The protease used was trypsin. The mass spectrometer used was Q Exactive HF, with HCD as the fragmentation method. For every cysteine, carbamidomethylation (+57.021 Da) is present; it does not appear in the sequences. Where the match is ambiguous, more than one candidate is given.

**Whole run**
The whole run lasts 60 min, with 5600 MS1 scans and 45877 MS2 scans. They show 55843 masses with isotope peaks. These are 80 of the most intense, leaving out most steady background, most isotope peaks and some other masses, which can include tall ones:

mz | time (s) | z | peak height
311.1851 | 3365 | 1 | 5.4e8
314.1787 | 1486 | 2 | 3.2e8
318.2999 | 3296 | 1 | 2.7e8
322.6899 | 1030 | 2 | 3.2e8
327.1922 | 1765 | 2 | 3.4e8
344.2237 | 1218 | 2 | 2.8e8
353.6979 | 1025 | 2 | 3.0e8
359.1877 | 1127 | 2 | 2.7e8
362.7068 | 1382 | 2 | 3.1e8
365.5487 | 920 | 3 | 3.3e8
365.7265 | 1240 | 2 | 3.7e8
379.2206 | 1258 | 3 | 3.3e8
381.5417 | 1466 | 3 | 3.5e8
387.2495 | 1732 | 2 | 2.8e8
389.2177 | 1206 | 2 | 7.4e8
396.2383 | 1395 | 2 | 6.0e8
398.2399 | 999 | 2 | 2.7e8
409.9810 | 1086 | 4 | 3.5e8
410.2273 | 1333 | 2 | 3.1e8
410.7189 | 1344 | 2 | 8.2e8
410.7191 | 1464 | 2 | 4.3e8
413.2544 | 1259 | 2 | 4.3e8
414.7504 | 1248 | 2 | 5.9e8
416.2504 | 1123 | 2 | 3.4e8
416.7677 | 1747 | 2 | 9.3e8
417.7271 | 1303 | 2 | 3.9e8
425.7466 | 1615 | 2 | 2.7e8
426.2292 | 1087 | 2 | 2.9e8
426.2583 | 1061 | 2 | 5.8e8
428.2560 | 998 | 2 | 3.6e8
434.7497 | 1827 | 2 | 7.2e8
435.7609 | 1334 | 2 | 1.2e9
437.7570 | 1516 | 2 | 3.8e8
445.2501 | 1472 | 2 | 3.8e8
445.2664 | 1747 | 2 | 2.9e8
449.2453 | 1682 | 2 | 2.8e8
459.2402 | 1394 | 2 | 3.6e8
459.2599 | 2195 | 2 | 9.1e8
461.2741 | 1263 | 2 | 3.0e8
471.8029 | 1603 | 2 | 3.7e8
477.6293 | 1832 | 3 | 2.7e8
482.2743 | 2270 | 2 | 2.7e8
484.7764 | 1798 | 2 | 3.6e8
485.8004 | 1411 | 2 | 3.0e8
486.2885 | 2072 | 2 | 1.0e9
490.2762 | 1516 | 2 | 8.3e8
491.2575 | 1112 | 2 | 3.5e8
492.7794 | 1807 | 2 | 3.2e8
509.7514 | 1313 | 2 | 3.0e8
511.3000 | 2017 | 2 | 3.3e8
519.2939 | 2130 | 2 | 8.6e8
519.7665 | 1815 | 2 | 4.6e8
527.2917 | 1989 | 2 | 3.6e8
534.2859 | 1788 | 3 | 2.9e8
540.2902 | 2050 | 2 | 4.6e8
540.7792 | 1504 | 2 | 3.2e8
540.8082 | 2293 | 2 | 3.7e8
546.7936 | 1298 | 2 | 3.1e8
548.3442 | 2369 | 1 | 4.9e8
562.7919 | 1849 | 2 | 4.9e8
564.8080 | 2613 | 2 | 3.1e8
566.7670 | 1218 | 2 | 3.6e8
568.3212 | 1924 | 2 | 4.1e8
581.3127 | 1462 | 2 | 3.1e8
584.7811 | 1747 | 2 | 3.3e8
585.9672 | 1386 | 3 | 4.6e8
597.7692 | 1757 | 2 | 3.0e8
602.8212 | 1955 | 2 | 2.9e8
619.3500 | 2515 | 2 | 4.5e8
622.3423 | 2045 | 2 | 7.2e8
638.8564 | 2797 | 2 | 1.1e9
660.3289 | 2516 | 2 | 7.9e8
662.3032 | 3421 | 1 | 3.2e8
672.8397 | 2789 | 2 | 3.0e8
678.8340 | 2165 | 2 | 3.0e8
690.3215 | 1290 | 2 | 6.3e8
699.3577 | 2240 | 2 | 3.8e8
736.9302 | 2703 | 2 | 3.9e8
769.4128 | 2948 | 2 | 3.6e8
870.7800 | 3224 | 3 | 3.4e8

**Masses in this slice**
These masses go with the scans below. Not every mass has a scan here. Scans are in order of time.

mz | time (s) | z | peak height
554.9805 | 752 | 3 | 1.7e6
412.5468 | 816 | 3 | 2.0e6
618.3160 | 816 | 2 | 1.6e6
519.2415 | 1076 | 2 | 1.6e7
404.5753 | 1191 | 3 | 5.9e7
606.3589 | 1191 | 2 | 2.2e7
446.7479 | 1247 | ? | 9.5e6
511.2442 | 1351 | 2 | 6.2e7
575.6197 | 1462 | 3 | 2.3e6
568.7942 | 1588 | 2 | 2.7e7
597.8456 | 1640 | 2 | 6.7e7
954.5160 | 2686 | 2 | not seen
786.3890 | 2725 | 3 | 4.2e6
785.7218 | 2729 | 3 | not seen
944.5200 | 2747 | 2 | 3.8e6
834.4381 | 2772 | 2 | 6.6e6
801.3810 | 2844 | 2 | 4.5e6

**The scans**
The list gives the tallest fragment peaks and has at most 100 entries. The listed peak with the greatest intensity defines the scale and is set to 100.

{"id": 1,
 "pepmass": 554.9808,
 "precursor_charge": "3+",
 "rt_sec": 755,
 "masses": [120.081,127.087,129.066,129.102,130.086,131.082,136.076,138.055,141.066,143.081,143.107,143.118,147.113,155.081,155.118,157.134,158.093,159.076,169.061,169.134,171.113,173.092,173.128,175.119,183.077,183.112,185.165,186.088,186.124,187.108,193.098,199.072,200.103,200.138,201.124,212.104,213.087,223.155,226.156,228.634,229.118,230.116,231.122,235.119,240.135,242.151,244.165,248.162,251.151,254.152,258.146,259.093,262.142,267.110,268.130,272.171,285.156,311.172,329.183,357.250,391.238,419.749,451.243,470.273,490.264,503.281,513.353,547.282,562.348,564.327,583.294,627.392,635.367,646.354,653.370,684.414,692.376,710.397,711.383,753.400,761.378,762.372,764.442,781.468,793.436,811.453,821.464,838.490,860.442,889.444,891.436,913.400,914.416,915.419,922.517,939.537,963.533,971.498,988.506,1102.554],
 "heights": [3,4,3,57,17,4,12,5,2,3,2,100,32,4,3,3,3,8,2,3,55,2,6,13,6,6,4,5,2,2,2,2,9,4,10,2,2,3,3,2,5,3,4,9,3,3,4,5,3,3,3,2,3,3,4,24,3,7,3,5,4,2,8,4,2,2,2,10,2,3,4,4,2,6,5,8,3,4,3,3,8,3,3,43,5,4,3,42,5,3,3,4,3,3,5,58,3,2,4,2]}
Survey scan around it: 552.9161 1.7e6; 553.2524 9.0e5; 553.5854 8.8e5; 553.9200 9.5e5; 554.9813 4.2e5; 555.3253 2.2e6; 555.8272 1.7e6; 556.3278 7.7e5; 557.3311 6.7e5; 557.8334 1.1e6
First choice: KAKPHIQVDVGGGQTK
Posterior probability: 0.90
Alternatives: nothing close
What each peak is: y1-H2O (129.102) | y1-NH3 (130.086) | y1 (147.113) | b2-NH3 (183.112) | b2 (200.138) | y2 (248.162) | y5 (490.264) | y6 (547.282) | b5 (562.348) | b13-H2O++ (635.367) | y7 (646.354) | y8 (761.378) | y9 (860.442) | y10-NH3 (971.498) | y10 (988.506)
Likely interfering peptide: AVTGPGNRPLK (2+), giving b2 (171.113) | b4 (329.183) | y3 (357.250) | y4 (513.353) | y5 (627.392) | y6 (684.414) | b8 (753.400) | y7 (781.468) | y8 (838.490) | y9 (939.537) | b10 (963.533)

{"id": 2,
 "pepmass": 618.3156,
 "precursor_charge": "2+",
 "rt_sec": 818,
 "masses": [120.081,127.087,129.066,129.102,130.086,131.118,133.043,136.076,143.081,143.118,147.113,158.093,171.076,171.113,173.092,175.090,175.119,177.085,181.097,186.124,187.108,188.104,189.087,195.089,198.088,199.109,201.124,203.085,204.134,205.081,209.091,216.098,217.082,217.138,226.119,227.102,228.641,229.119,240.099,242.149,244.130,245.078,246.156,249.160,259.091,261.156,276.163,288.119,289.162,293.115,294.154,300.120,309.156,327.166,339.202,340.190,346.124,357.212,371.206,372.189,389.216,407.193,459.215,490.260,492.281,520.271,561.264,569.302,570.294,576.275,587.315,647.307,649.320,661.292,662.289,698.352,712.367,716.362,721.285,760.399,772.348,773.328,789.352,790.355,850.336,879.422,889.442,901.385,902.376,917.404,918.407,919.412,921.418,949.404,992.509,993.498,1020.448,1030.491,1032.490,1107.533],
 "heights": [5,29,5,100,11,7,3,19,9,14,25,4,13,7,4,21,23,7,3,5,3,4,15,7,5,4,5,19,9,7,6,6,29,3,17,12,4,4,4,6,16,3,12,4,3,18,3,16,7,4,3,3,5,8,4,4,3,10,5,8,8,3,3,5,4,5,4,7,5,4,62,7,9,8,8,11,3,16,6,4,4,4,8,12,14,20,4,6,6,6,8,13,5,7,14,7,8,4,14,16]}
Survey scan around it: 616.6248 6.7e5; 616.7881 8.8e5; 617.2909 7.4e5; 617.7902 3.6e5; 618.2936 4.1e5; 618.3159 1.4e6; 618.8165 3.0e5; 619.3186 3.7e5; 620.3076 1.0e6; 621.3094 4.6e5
First choice: KDLYEPTQGGK
Posterior probability: 0.99
Alternatives: nothing close
What each peak is: y1-H2O (129.102) | y1-NH3 (130.086) | imm Y (136.076) | y1 (147.113) | y2-H2O (186.124) | y2-NH3 (187.108) | y2 (204.134) | b2-H2O (226.119) | b2-NH3 (227.102) | b2 (244.130) | y3 (261.156) | int(PTQ-H2O) (309.156) | int(PTQ) (327.166) | b3-H2O (339.202) | b3-NH3 (340.190) | b3 (357.212) | y4-H2O (371.206) | y4-NH3 (372.189) | y4 (389.216) | y5 (490.260) | a4 (492.281) | b4 (520.271) | y6-H2O (569.302) | y6-NH3 (570.294) | y6 (587.315) | b5 (649.320) | y7-H2O (698.352) | y7 (716.362) | y8 (879.422) | y9 (992.509) | b9 (1032.490) | y10 (1107.533)

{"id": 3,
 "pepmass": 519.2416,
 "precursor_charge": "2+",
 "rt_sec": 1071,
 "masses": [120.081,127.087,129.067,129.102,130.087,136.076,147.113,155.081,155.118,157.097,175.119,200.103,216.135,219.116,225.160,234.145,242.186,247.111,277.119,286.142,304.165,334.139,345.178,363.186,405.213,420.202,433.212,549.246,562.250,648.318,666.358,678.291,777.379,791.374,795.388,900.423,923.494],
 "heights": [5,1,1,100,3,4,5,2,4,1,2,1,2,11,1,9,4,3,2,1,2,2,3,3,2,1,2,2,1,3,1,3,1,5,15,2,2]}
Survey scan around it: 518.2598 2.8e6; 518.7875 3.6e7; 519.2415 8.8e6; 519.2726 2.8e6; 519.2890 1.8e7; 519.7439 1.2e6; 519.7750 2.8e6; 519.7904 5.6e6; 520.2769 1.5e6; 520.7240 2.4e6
First choice: M(ox)VLEEMNR
Posterior probability: 0.90
Alternatives: nothing close
What each peak is: y1 (175.119) | a2 (219.116) | b2 (247.111) | y3 (420.202) | y4 (549.246) | y5 (678.291) | y6 (791.374)

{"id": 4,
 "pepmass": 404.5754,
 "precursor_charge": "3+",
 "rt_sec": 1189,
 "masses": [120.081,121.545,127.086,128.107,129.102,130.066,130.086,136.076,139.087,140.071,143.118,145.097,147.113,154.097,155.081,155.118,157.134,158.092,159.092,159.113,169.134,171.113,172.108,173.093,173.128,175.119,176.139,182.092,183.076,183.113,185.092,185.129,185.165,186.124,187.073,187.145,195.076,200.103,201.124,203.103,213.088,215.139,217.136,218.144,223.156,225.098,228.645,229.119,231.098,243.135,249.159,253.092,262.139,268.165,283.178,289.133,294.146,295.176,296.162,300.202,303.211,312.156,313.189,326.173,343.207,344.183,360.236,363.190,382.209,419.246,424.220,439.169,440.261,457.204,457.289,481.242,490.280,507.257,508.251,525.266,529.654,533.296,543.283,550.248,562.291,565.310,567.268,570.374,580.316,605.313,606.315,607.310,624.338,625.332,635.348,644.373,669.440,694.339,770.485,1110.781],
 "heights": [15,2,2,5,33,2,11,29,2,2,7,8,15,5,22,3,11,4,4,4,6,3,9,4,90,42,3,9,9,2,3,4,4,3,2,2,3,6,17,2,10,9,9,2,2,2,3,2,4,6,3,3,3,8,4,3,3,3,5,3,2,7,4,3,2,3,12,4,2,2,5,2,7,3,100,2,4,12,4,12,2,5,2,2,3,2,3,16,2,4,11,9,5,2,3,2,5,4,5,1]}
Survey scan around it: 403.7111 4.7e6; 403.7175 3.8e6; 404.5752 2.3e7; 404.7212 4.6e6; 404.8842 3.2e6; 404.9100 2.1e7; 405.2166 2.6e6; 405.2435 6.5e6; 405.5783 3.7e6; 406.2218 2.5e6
First choice: QAIETVLPGKR
Posterior probability: 0.99
Alternatives: nothing close
What each peak is: y1-NH3 (158.092) | a2 (172.108) | y1 (175.119) | b2-H2O (182.092) | b2-NH3 (183.076) | b2 (200.103) | int(LPG) (268.165) | int(PGK) (283.178) | b3-H2O (295.176) | b3-NH3 (296.162) | y2 (303.211) | b3 (313.189) | int(IET-H2O) (326.173) | y3-NH3 (343.207) | int(IET) (344.183) | y3 (360.236) | b4-H2O (424.220) | y4-NH3 (440.261) | y4 (457.289) | b5-H2O (525.266) | b5 (543.283) | y5 (570.374) | b6-H2O (624.338) | y6 (669.440) | y7 (770.485)

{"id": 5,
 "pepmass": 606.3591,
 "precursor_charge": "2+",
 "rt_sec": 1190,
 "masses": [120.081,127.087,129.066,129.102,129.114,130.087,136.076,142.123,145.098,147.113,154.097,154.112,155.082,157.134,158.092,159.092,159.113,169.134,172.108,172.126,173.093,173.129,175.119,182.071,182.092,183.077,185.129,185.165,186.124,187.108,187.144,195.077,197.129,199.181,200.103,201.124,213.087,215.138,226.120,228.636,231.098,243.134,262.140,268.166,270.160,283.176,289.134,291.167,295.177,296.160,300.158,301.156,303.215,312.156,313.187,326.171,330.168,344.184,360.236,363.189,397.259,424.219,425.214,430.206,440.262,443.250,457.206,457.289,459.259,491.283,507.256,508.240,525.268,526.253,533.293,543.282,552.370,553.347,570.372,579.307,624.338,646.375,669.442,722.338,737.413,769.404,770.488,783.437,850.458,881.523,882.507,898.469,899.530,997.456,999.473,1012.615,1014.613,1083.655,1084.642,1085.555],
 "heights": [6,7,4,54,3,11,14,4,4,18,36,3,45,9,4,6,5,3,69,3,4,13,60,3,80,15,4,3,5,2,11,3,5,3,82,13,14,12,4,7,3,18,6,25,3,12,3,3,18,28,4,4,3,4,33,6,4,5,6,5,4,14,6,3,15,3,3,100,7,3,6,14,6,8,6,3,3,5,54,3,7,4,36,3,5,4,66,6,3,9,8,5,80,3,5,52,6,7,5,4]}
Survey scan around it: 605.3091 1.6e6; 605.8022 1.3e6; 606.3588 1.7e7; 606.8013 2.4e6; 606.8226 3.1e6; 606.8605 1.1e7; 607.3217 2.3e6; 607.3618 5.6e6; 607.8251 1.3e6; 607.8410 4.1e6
The same neutral mass as scan 4, in a different charge state and at about the same time. Recurring here: scan 4's b5, y1, y2, y3, y4, y5, y6 and y7.
First choice: QAIETVLPGKR
Posterior probability: 0.99
Alternatives: nothing close
What each peak is: int(PG-CO) (127.087) | imm R (129.114) | int(PG) (155.082) | int(AI-CO) (157.134) | y1-NH3 (158.092) | a2 (172.108) | int(TV-CO) (173.129) | y1 (175.119) | b2-H2O (182.092) | b2-NH3 (183.077) | int(AI) (185.129) | int(GK) (186.124) | b2 (200.103) | int(TV) (201.124) | int(ET-H2O) (213.087) | int(IE-CO) (215.138) | int(ET) (231.098) | int(IE) (243.134) | int(LPG) (268.166) | int(PGK) (283.176) | b3-H2O (295.177) | b3-NH3 (296.160) | y2 (303.215) | int(ETV-H2O) (312.156) | b3 (313.187) | int(IET-H2O) (326.171) | int(ETV) (330.168) | int(IET) (344.184) | y3 (360.236) | b4-H2O (424.219) | y4-NH3 (440.262) | int(IETV) (443.250) | y4 (457.289) | b5-H2O (525.268) | b5-NH3 (526.253) | b5 (543.282) | y5-NH3 (553.347) | y5 (570.372) | b6-H2O (624.338) | y6 (669.442) | b7-H2O (737.413) | y7 (770.488) | y8-H2O (881.523) | y8-NH3 (882.507) | y8 (899.530) | y9 (1012.615) | y10 (1083.655)

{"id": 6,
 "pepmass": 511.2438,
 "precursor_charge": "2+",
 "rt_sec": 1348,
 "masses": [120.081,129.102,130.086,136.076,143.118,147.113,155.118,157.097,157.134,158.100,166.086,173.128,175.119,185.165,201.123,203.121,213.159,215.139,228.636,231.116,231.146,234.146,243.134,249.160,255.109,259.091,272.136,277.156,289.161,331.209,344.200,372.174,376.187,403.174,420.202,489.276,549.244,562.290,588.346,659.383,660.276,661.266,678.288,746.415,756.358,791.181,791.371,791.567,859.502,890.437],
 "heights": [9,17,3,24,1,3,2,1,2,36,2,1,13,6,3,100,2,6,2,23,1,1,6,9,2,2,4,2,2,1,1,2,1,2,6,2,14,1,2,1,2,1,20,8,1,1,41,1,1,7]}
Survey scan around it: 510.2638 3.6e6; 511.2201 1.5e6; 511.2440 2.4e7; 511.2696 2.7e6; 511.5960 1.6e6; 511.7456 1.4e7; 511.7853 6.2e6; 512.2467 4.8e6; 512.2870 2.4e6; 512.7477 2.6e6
Relative to scan 3, the neutral mass is about 16.00 Da lighter. The peaks in common include scan 3's y1, y3, y4, y5 and y6. Shifted by that mass: scan 3's b2 to 231.116.
First choice: MVLEEMNR
Posterior probability: 0.99
Alternatives: nothing close
What each peak is: y1 (175.119) | int(VL-CO) (185.165) | a2 (203.121) | int(VL) (213.159) | int(LE-CO) (215.139) | b2 (231.116) | int(LE) (243.134) | int(EE) (259.091) | y2-NH3 (272.136) | y2 (289.161) | b3 (344.200) | int(LEE) (372.174) | y3-NH3 (403.174) | y3 (420.202) | y4 (549.244) | y5-H2O (660.276) | y5-NH3 (661.266) | y5 (678.288) | y6 (791.371) | y7 (890.437)
Likely interfering peptide: YLSAVINSR (2+), giving b2 (277.156) | y4 (489.276) | y5 (588.346) | y6 (659.383) | y7 (746.415) | y8 (859.502)

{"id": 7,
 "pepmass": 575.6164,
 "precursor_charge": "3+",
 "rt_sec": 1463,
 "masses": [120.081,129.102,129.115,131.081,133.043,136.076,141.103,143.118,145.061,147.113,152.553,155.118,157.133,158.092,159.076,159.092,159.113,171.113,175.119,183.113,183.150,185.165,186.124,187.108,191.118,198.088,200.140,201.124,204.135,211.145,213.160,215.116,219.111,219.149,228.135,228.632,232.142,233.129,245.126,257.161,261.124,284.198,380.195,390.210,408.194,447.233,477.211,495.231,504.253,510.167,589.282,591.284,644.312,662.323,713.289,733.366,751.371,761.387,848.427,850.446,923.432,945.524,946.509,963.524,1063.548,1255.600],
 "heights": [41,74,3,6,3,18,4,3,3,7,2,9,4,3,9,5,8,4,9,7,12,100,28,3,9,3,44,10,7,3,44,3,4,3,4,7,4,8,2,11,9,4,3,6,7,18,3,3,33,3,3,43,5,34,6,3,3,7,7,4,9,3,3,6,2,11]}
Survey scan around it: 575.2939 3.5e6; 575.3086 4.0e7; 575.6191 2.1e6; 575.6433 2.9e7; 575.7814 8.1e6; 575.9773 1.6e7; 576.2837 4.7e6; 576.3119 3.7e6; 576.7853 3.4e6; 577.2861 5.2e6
First choice: unknown
A peptide near this m/z would explain some peaks: VLAGKPYFSVASGGGTGR (3+), giving y1 (175.119) | b2 (213.160) | y2 (232.142) | b3 (284.198) | y4 (390.210) | y5 (447.233) | y6 (504.253) | y7 (591.284) | y8 (662.323) | y9 (761.387) | y10 (848.427) | b9 (963.524) | y13 (1255.600)

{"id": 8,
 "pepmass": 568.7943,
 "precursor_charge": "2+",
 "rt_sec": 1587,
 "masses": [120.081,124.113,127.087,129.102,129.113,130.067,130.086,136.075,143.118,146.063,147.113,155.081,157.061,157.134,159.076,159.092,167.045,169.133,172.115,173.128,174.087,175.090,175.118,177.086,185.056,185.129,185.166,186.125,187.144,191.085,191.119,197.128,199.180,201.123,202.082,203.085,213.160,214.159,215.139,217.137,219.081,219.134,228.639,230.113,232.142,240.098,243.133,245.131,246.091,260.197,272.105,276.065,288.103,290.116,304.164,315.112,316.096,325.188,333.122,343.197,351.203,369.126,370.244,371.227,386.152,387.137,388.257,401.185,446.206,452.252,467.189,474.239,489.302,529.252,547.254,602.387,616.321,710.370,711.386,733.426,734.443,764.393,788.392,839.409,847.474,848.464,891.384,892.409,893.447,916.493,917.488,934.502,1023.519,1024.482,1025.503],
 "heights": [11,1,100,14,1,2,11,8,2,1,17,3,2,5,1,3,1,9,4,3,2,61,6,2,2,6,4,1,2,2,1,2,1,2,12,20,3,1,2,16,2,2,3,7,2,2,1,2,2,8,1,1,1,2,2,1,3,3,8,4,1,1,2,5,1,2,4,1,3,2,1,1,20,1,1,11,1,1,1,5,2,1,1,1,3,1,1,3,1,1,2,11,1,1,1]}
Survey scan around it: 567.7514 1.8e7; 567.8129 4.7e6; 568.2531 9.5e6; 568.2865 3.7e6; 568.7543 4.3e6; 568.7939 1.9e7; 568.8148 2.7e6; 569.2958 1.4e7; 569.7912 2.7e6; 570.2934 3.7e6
First choice: AMSNMITQIK
Posterior probability: 0.99
Alternatives: nothing close
What each peak is: y1-H2O (129.102) | y1-NH3 (130.086) | y1 (147.113) | a2 (175.090) | b2 (203.085) | y2 (260.197) | b3-H2O (272.105) | b3 (290.116) | int(MSN-H2O) (315.112) | int(ITQ-H2O) (325.188) | int(MSN) (333.122) | int(ITQ) (343.197) | y3-H2O (370.244) | y3-NH3 (371.227) | b4-H2O (386.152) | b4-NH3 (387.137) | y3 (388.257) | int(SNMI) (446.206) | int(MITQ) (474.239) | y4 (489.302) | y5 (602.387) | y6 (733.426) | y7 (847.474) | y8-H2O (916.493) | y8 (934.502)

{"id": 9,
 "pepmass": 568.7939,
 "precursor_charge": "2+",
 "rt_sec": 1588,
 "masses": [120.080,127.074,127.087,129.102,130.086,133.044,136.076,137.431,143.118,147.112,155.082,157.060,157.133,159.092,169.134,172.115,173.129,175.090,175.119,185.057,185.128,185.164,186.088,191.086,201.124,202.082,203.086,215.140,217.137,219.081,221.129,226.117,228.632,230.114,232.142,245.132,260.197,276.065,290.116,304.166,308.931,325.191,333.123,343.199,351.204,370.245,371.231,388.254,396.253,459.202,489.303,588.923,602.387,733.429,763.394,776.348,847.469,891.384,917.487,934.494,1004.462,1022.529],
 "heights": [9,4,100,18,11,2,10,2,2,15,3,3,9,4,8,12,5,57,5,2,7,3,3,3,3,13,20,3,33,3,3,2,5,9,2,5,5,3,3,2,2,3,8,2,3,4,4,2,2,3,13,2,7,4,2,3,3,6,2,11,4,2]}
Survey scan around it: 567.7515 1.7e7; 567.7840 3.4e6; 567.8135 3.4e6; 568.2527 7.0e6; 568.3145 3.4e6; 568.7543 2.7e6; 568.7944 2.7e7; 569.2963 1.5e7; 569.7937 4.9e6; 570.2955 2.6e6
The same precursor as scan 8 and at about the same time. The peaks in common include that scan's y1, y2, y3, y4, y5, y6, y7 and y8.
First choice: AMSNMITQIK
Posterior probability: 0.99
Alternatives: nothing close
What each peak is: y1-H2O (129.102) | y1-NH3 (130.086) | y1 (147.112) | a2 (175.090) | b2 (203.086) | y2 (260.197) | b3 (290.116) | int(MSN) (333.123) | int(ITQ) (343.199) | y3-H2O (370.245) | y3-NH3 (371.231) | y3 (388.254) | y4 (489.303) | y5 (602.387) | y6 (733.429) | y7 (847.469) | y8 (934.494)

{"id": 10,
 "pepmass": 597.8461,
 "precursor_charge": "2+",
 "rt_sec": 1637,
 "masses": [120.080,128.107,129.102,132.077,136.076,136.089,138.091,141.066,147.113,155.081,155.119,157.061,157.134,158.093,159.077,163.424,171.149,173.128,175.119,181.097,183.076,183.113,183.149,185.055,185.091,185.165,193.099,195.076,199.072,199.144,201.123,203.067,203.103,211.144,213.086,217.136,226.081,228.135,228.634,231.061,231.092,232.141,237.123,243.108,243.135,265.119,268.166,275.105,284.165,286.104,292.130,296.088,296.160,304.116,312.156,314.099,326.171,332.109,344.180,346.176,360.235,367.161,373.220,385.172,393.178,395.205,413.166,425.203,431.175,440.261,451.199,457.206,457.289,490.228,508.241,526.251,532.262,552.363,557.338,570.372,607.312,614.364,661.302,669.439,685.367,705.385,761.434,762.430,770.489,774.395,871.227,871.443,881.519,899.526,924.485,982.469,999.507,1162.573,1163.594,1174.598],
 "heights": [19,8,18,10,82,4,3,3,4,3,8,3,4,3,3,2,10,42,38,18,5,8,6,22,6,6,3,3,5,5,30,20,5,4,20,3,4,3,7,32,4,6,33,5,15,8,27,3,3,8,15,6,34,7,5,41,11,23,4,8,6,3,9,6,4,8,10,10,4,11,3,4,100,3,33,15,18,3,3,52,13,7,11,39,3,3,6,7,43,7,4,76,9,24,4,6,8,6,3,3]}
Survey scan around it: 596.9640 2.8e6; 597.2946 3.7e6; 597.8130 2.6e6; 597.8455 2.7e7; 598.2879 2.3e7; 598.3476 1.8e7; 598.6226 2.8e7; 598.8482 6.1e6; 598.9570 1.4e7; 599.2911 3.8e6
Relative to scan 5, this peptide measures about 17.03 Da lighter. Recurring here: scan 5's y1, y3, y4, y5, y6, y7 and y8. Shifted by that mass: scan 5's b2 to 183.076, b3 to 296.160, b5 to 526.251.
First choice: (pyro)-QAIETVLPGKR
Posterior probability: 0.99
Alternatives: nothing close
What each peak is: a2 (155.081) | y1-NH3 (158.093) | y1 (175.119) | b2 (183.076) | a3 (268.166) | b3 (296.160) | int(IET-H2O) (326.171) | int(IET) (344.180) | y3 (360.235) | b4 (425.203) | y4-NH3 (440.261) | y4 (457.289) | b5-H2O (508.241) | b5 (526.251) | y5 (570.372) | b6-H2O (607.312) | y6 (669.439) | y7 (770.489) | y8-H2O (881.519) | y8 (899.526)
Likely interfering peptide: DDTVVTYQPLEHYGR (3+), giving b2 (231.061) | y2 (232.141) | b3 (332.109) | y3 (395.205) | b4 (431.175) | y4 (532.262) | y5 (661.302) | y7 (871.443) | y8 (999.507)

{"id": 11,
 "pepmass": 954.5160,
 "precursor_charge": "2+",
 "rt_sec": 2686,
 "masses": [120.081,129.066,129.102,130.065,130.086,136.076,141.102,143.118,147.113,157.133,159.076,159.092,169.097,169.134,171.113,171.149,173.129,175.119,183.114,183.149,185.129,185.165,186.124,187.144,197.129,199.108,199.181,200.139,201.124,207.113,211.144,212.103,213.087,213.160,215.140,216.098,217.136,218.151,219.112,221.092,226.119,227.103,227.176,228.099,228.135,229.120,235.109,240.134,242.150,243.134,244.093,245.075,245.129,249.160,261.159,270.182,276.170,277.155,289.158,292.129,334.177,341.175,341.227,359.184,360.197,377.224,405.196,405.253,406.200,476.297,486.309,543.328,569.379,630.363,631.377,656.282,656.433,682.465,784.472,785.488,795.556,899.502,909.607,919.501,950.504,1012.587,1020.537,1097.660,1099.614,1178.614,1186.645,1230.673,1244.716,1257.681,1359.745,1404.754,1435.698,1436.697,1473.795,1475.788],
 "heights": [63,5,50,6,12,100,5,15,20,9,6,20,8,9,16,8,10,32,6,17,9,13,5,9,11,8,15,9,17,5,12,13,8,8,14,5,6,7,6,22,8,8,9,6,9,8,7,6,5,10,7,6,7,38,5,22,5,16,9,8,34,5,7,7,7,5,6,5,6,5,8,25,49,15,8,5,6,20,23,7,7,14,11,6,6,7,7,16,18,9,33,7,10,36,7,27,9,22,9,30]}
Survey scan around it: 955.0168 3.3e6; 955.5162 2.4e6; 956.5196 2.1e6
First choice: YGLVAFASSLDQIGPITR
Posterior probability: 0.75
Alternatives: YGLVAFASSLDQIGPLTR (confidence 0.20)
Leucine and isoleucine cannot be told apart here.
What each peak is under the best match: imm F (120.081) | imm Y (136.076) | y1 (175.119) | b2 (221.092) | int(GLV) (270.182) | y2 (276.170) | b3 (334.177) | y4 (486.309) | y5 (543.328) | y7 (784.472) | y8 (899.502) | y9 (1012.587) | y10 (1099.614) | y11 (1186.645) | y12 (1257.681) | y13 (1404.754) | y14 (1475.788)

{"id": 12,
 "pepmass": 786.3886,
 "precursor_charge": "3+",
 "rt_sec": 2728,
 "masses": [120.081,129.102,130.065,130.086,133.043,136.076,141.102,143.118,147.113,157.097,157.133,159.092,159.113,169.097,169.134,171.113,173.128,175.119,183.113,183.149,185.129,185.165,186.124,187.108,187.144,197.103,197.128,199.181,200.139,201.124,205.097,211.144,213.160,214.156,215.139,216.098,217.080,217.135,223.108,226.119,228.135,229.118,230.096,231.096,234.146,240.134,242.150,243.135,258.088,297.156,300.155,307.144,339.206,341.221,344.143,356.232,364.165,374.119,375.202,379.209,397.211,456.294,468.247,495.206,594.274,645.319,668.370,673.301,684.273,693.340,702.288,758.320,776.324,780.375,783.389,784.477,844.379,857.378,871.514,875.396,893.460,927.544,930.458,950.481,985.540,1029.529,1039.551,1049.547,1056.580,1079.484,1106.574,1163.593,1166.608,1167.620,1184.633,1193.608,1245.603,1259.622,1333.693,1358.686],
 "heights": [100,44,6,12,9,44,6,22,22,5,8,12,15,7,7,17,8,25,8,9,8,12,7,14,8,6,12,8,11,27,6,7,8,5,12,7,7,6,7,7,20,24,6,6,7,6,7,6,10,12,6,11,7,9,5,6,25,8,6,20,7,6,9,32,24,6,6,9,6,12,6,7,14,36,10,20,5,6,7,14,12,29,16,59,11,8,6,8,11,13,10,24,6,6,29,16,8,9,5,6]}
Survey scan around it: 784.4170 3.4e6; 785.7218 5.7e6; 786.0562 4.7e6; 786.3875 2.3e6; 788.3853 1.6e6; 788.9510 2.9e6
First choice: VEAGSTCAVFGLGGVGLSVVMGCK selected as M+2
Posterior probability: 0.99
Alternatives: nothing close
What each peak is: imm F (120.081) | y1-H2O (129.102) | y1-NH3 (130.086) | imm C(cam) (133.043) | y1 (147.113) | a2 (201.124) | int(AGS) (216.098) | int(GLG) (228.135) | b2 (229.118) | b3 (300.155) | y2 (307.144) | y3 (364.165) | int(AVFG) (375.202) | y4 (495.206) | y5 (594.274) | y6 (693.340) | b8-H2O (758.320) | b8 (776.324) | y7 (780.375) | b9-H2O (857.378) | b9 (875.396) | y8 (893.460) | y9 (950.481) | y10 (1049.547) | b11 (1079.484) | y11 (1106.574) | y12 (1163.593) | y14 (1333.693)

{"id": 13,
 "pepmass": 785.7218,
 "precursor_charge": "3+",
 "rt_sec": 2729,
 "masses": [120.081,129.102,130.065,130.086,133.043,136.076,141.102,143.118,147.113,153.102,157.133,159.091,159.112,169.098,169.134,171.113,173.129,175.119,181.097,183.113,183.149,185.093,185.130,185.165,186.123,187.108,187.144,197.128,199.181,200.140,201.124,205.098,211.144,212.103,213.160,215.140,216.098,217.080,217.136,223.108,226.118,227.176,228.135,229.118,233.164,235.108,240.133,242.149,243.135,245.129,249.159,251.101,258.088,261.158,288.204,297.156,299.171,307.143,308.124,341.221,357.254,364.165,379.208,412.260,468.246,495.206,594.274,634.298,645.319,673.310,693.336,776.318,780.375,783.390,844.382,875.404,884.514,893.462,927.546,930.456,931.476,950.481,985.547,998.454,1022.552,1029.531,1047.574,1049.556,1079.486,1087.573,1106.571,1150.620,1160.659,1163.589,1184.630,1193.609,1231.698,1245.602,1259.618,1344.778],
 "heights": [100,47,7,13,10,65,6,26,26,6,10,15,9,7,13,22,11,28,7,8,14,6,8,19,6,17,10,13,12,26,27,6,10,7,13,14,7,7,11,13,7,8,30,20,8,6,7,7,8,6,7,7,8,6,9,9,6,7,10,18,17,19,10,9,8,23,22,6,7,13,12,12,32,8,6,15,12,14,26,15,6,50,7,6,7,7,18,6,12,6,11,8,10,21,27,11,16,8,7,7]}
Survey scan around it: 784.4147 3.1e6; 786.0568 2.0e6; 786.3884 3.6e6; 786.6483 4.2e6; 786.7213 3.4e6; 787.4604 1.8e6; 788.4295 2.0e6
First choice: VEAGSTCAVFGLGGVGLSVVMGCK
Posterior probability: 0.99
Alternatives: nothing close
What each peak is: imm F (120.081) | y1-H2O (129.102) | y1-NH3 (130.086) | imm C(cam) (133.043) | y1 (147.113) | a2 (201.124) | int(AGS) (216.098) | int(GLG) (228.135) | b2 (229.118) | y2 (307.143) | y3 (364.165) | y4 (495.206) | y5 (594.274) | y6 (693.336) | b8 (776.318) | y7 (780.375) | y8 (893.462) | y9 (950.481) | y10 (1049.556) | b11 (1079.486) | y11 (1106.571) | y12 (1163.589)

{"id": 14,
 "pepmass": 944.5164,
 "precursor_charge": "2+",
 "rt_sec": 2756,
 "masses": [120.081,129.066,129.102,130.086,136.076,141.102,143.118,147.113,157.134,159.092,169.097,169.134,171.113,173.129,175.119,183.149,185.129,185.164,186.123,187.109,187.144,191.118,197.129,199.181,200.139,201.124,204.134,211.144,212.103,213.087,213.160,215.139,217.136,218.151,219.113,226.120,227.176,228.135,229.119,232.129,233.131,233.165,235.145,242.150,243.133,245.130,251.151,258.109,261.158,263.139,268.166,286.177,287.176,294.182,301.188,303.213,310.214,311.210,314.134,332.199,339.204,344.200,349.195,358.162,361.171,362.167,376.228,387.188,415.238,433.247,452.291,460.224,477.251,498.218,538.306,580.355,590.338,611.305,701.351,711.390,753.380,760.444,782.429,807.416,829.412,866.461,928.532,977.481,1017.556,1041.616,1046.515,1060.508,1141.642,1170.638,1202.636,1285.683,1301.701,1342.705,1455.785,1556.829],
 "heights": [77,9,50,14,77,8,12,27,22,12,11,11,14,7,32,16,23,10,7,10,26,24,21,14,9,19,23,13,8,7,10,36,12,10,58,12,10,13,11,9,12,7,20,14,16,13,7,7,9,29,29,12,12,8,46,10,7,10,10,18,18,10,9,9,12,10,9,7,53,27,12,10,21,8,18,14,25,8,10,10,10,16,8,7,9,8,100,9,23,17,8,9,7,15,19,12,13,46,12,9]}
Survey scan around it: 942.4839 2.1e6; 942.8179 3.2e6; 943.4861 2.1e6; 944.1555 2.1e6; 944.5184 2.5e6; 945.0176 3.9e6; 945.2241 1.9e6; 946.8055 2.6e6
First choice: FAITIGDELPAGIIQMAK
Posterior probability: 0.99
Alternatives: nothing close
What each peak is: imm F (120.081) | y1-H2O (129.102) | y1-NH3 (130.086) | y1 (147.113) | a2 (191.118) | y2-H2O (200.139) | y2-NH3 (201.124) | y2 (218.151) | b2 (219.113) | int(PAG) (226.120) | int(AGI) (242.150) | int(AIT-H2O) (268.166) | int(AIT) (286.177) | b3 (332.199) | int(LPAG) (339.204) | y3 (349.195) | int(DEL) (358.162) | int(TIGD) (387.188) | b4-H2O (415.238) | b4 (433.247) | int(PAGII) (452.291) | y4-NH3 (460.224) | y4 (477.251) | y5 (590.338) | y7 (760.444) | b8-H2O (829.412) | y9 (928.532) | y10 (1041.616) | y12 (1285.683) | y13 (1342.705) | y14 (1455.785) | y15 (1556.829)
Likely interfering peptide: KQDATSTINSIASNVVGQPLAWDFIR (3+), giving y1 (175.119) | y6 (807.416) | y8 (1017.556) | b10 (1046.515) | y10 (1202.636) | y11 (1301.701)

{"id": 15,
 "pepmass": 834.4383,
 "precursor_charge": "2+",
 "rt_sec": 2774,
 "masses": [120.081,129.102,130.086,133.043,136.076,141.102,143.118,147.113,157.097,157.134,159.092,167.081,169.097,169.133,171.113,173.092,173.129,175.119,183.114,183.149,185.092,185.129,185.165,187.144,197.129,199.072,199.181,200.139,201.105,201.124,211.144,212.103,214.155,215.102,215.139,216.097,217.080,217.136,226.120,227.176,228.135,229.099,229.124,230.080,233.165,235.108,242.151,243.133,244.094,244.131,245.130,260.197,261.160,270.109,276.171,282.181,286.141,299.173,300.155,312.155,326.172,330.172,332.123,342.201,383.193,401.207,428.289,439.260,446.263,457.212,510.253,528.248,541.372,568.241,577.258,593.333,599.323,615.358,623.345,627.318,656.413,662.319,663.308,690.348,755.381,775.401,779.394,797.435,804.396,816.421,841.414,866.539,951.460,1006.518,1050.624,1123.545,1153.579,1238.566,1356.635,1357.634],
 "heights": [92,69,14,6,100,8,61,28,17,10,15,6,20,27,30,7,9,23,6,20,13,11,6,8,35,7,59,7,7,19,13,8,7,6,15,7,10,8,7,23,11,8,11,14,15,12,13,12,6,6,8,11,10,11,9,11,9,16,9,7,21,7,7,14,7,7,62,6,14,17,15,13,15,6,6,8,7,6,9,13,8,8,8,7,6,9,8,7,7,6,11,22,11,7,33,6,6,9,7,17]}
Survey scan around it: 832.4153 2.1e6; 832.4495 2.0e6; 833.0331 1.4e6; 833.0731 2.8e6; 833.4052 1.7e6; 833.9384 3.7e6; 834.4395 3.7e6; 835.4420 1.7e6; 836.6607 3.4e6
First choice: LLDTAFNLDAFKDLA selected as M+1
Posterior probability: 0.90
Alternatives: nothing close
What each peak is: imm F (120.081) | y2-H2O (185.129) | a2 (199.181) | b2 (227.176) | y3-H2O (300.155) | b3 (342.201) | y4 (446.263) | y5 (593.333) | b7 (775.401) | y7 (779.394) | y9 (1006.518) | y10 (1153.579)

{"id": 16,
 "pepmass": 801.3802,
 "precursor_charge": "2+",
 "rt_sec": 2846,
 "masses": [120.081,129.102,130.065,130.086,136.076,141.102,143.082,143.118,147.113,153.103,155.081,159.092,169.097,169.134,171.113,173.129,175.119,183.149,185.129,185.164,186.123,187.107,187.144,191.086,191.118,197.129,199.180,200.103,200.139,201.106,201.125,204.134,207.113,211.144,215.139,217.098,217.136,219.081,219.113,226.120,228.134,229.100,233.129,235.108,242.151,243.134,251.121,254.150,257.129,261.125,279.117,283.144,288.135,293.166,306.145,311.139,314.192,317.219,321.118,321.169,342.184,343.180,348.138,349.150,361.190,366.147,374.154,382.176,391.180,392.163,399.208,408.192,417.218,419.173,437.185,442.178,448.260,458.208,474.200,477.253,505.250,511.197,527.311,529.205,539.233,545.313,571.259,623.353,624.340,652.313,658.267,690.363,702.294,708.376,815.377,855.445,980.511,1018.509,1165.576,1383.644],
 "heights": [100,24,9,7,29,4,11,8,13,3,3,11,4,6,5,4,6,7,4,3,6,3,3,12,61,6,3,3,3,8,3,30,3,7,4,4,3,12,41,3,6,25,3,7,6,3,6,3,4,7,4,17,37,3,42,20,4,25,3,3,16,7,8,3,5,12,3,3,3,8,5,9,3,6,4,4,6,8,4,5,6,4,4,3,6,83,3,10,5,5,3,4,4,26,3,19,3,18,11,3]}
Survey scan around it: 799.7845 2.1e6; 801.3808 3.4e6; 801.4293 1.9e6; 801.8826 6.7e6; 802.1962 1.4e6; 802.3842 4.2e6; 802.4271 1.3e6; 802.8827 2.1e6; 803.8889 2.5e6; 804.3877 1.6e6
First choice: AFSMFYFYPMIGK
Posterior probability: 0.99
Alternatives: nothing close
What each peak is: imm F (120.081) | y1-H2O (129.102) | y1-NH3 (130.086) | imm Y (136.076) | int(IG-CO) (143.118) | y1 (147.113) | int(IG) (171.113) | y2-H2O (186.123) | y2-NH3 (187.107) | int(SM-CO) (191.086) | a2 (191.118) | b2-H2O (201.106) | y2 (204.134) | int(FS-CO) (207.113) | int(FS-H2O) (217.098) | int(SM) (219.081) | b2 (219.113) | int(PM) (229.100) | int(YP-CO) (233.129) | int(FS) (235.108) | int(MF-CO) (251.121) | int(YP) (261.125) | int(MF) (279.117) | int(FY-CO) (283.144) | b3-H2O (288.135) | b3 (306.145) | int(FY) (311.139) | y3 (317.219) | int(PMI) (342.184) | int(FSM-H2O) (348.138) | int(FSM) (366.147) | int(YPM) (392.163) | int(PMIG) (399.208) | int(FYP) (408.192) | b4-H2O (419.173) | b4 (437.185) | int(MFY) (442.178) | y4 (448.260) | int(FYF) (458.208) | int(YFY) (474.200) | int(YPMI) (505.250) | int(FYPM) (539.233) | y5 (545.313) | int(YFYP) (571.259) | y6 (708.376) | y7 (855.445) | y8 (1018.509) | y9 (1165.576) | y11 (1383.644)

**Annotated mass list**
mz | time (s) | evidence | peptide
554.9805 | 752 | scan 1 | KAKPHIQVDVGGGQTK
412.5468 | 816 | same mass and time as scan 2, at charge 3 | KDLYEPTQGGK
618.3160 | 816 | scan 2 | KDLYEPTQGGK
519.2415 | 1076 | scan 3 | M(ox)VLEEMNR
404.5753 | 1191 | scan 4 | QAIETVLPGKR
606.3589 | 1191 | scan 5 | QAIETVLPGKR
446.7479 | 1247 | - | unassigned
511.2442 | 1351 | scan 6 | MVLEEMNR
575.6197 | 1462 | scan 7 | unassigned
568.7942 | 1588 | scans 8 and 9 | AMSNMITQIK
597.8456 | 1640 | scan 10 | (pyro)-QAIETVLPGKR
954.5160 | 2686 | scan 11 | YGLVAFASSLDQIGPITR (I or L uncertain)
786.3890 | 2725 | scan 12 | VEAGSTCAVFGLGGVGLSVVMGCK selected as M+2
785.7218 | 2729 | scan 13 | VEAGSTCAVFGLGGVGLSVVMGCK
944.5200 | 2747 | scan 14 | FAITIGDELPAGIIQMAK
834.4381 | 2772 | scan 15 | LLDTAFNLDAFKDLA selected as M+1
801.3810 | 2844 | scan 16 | AFSMFYFYPMIGK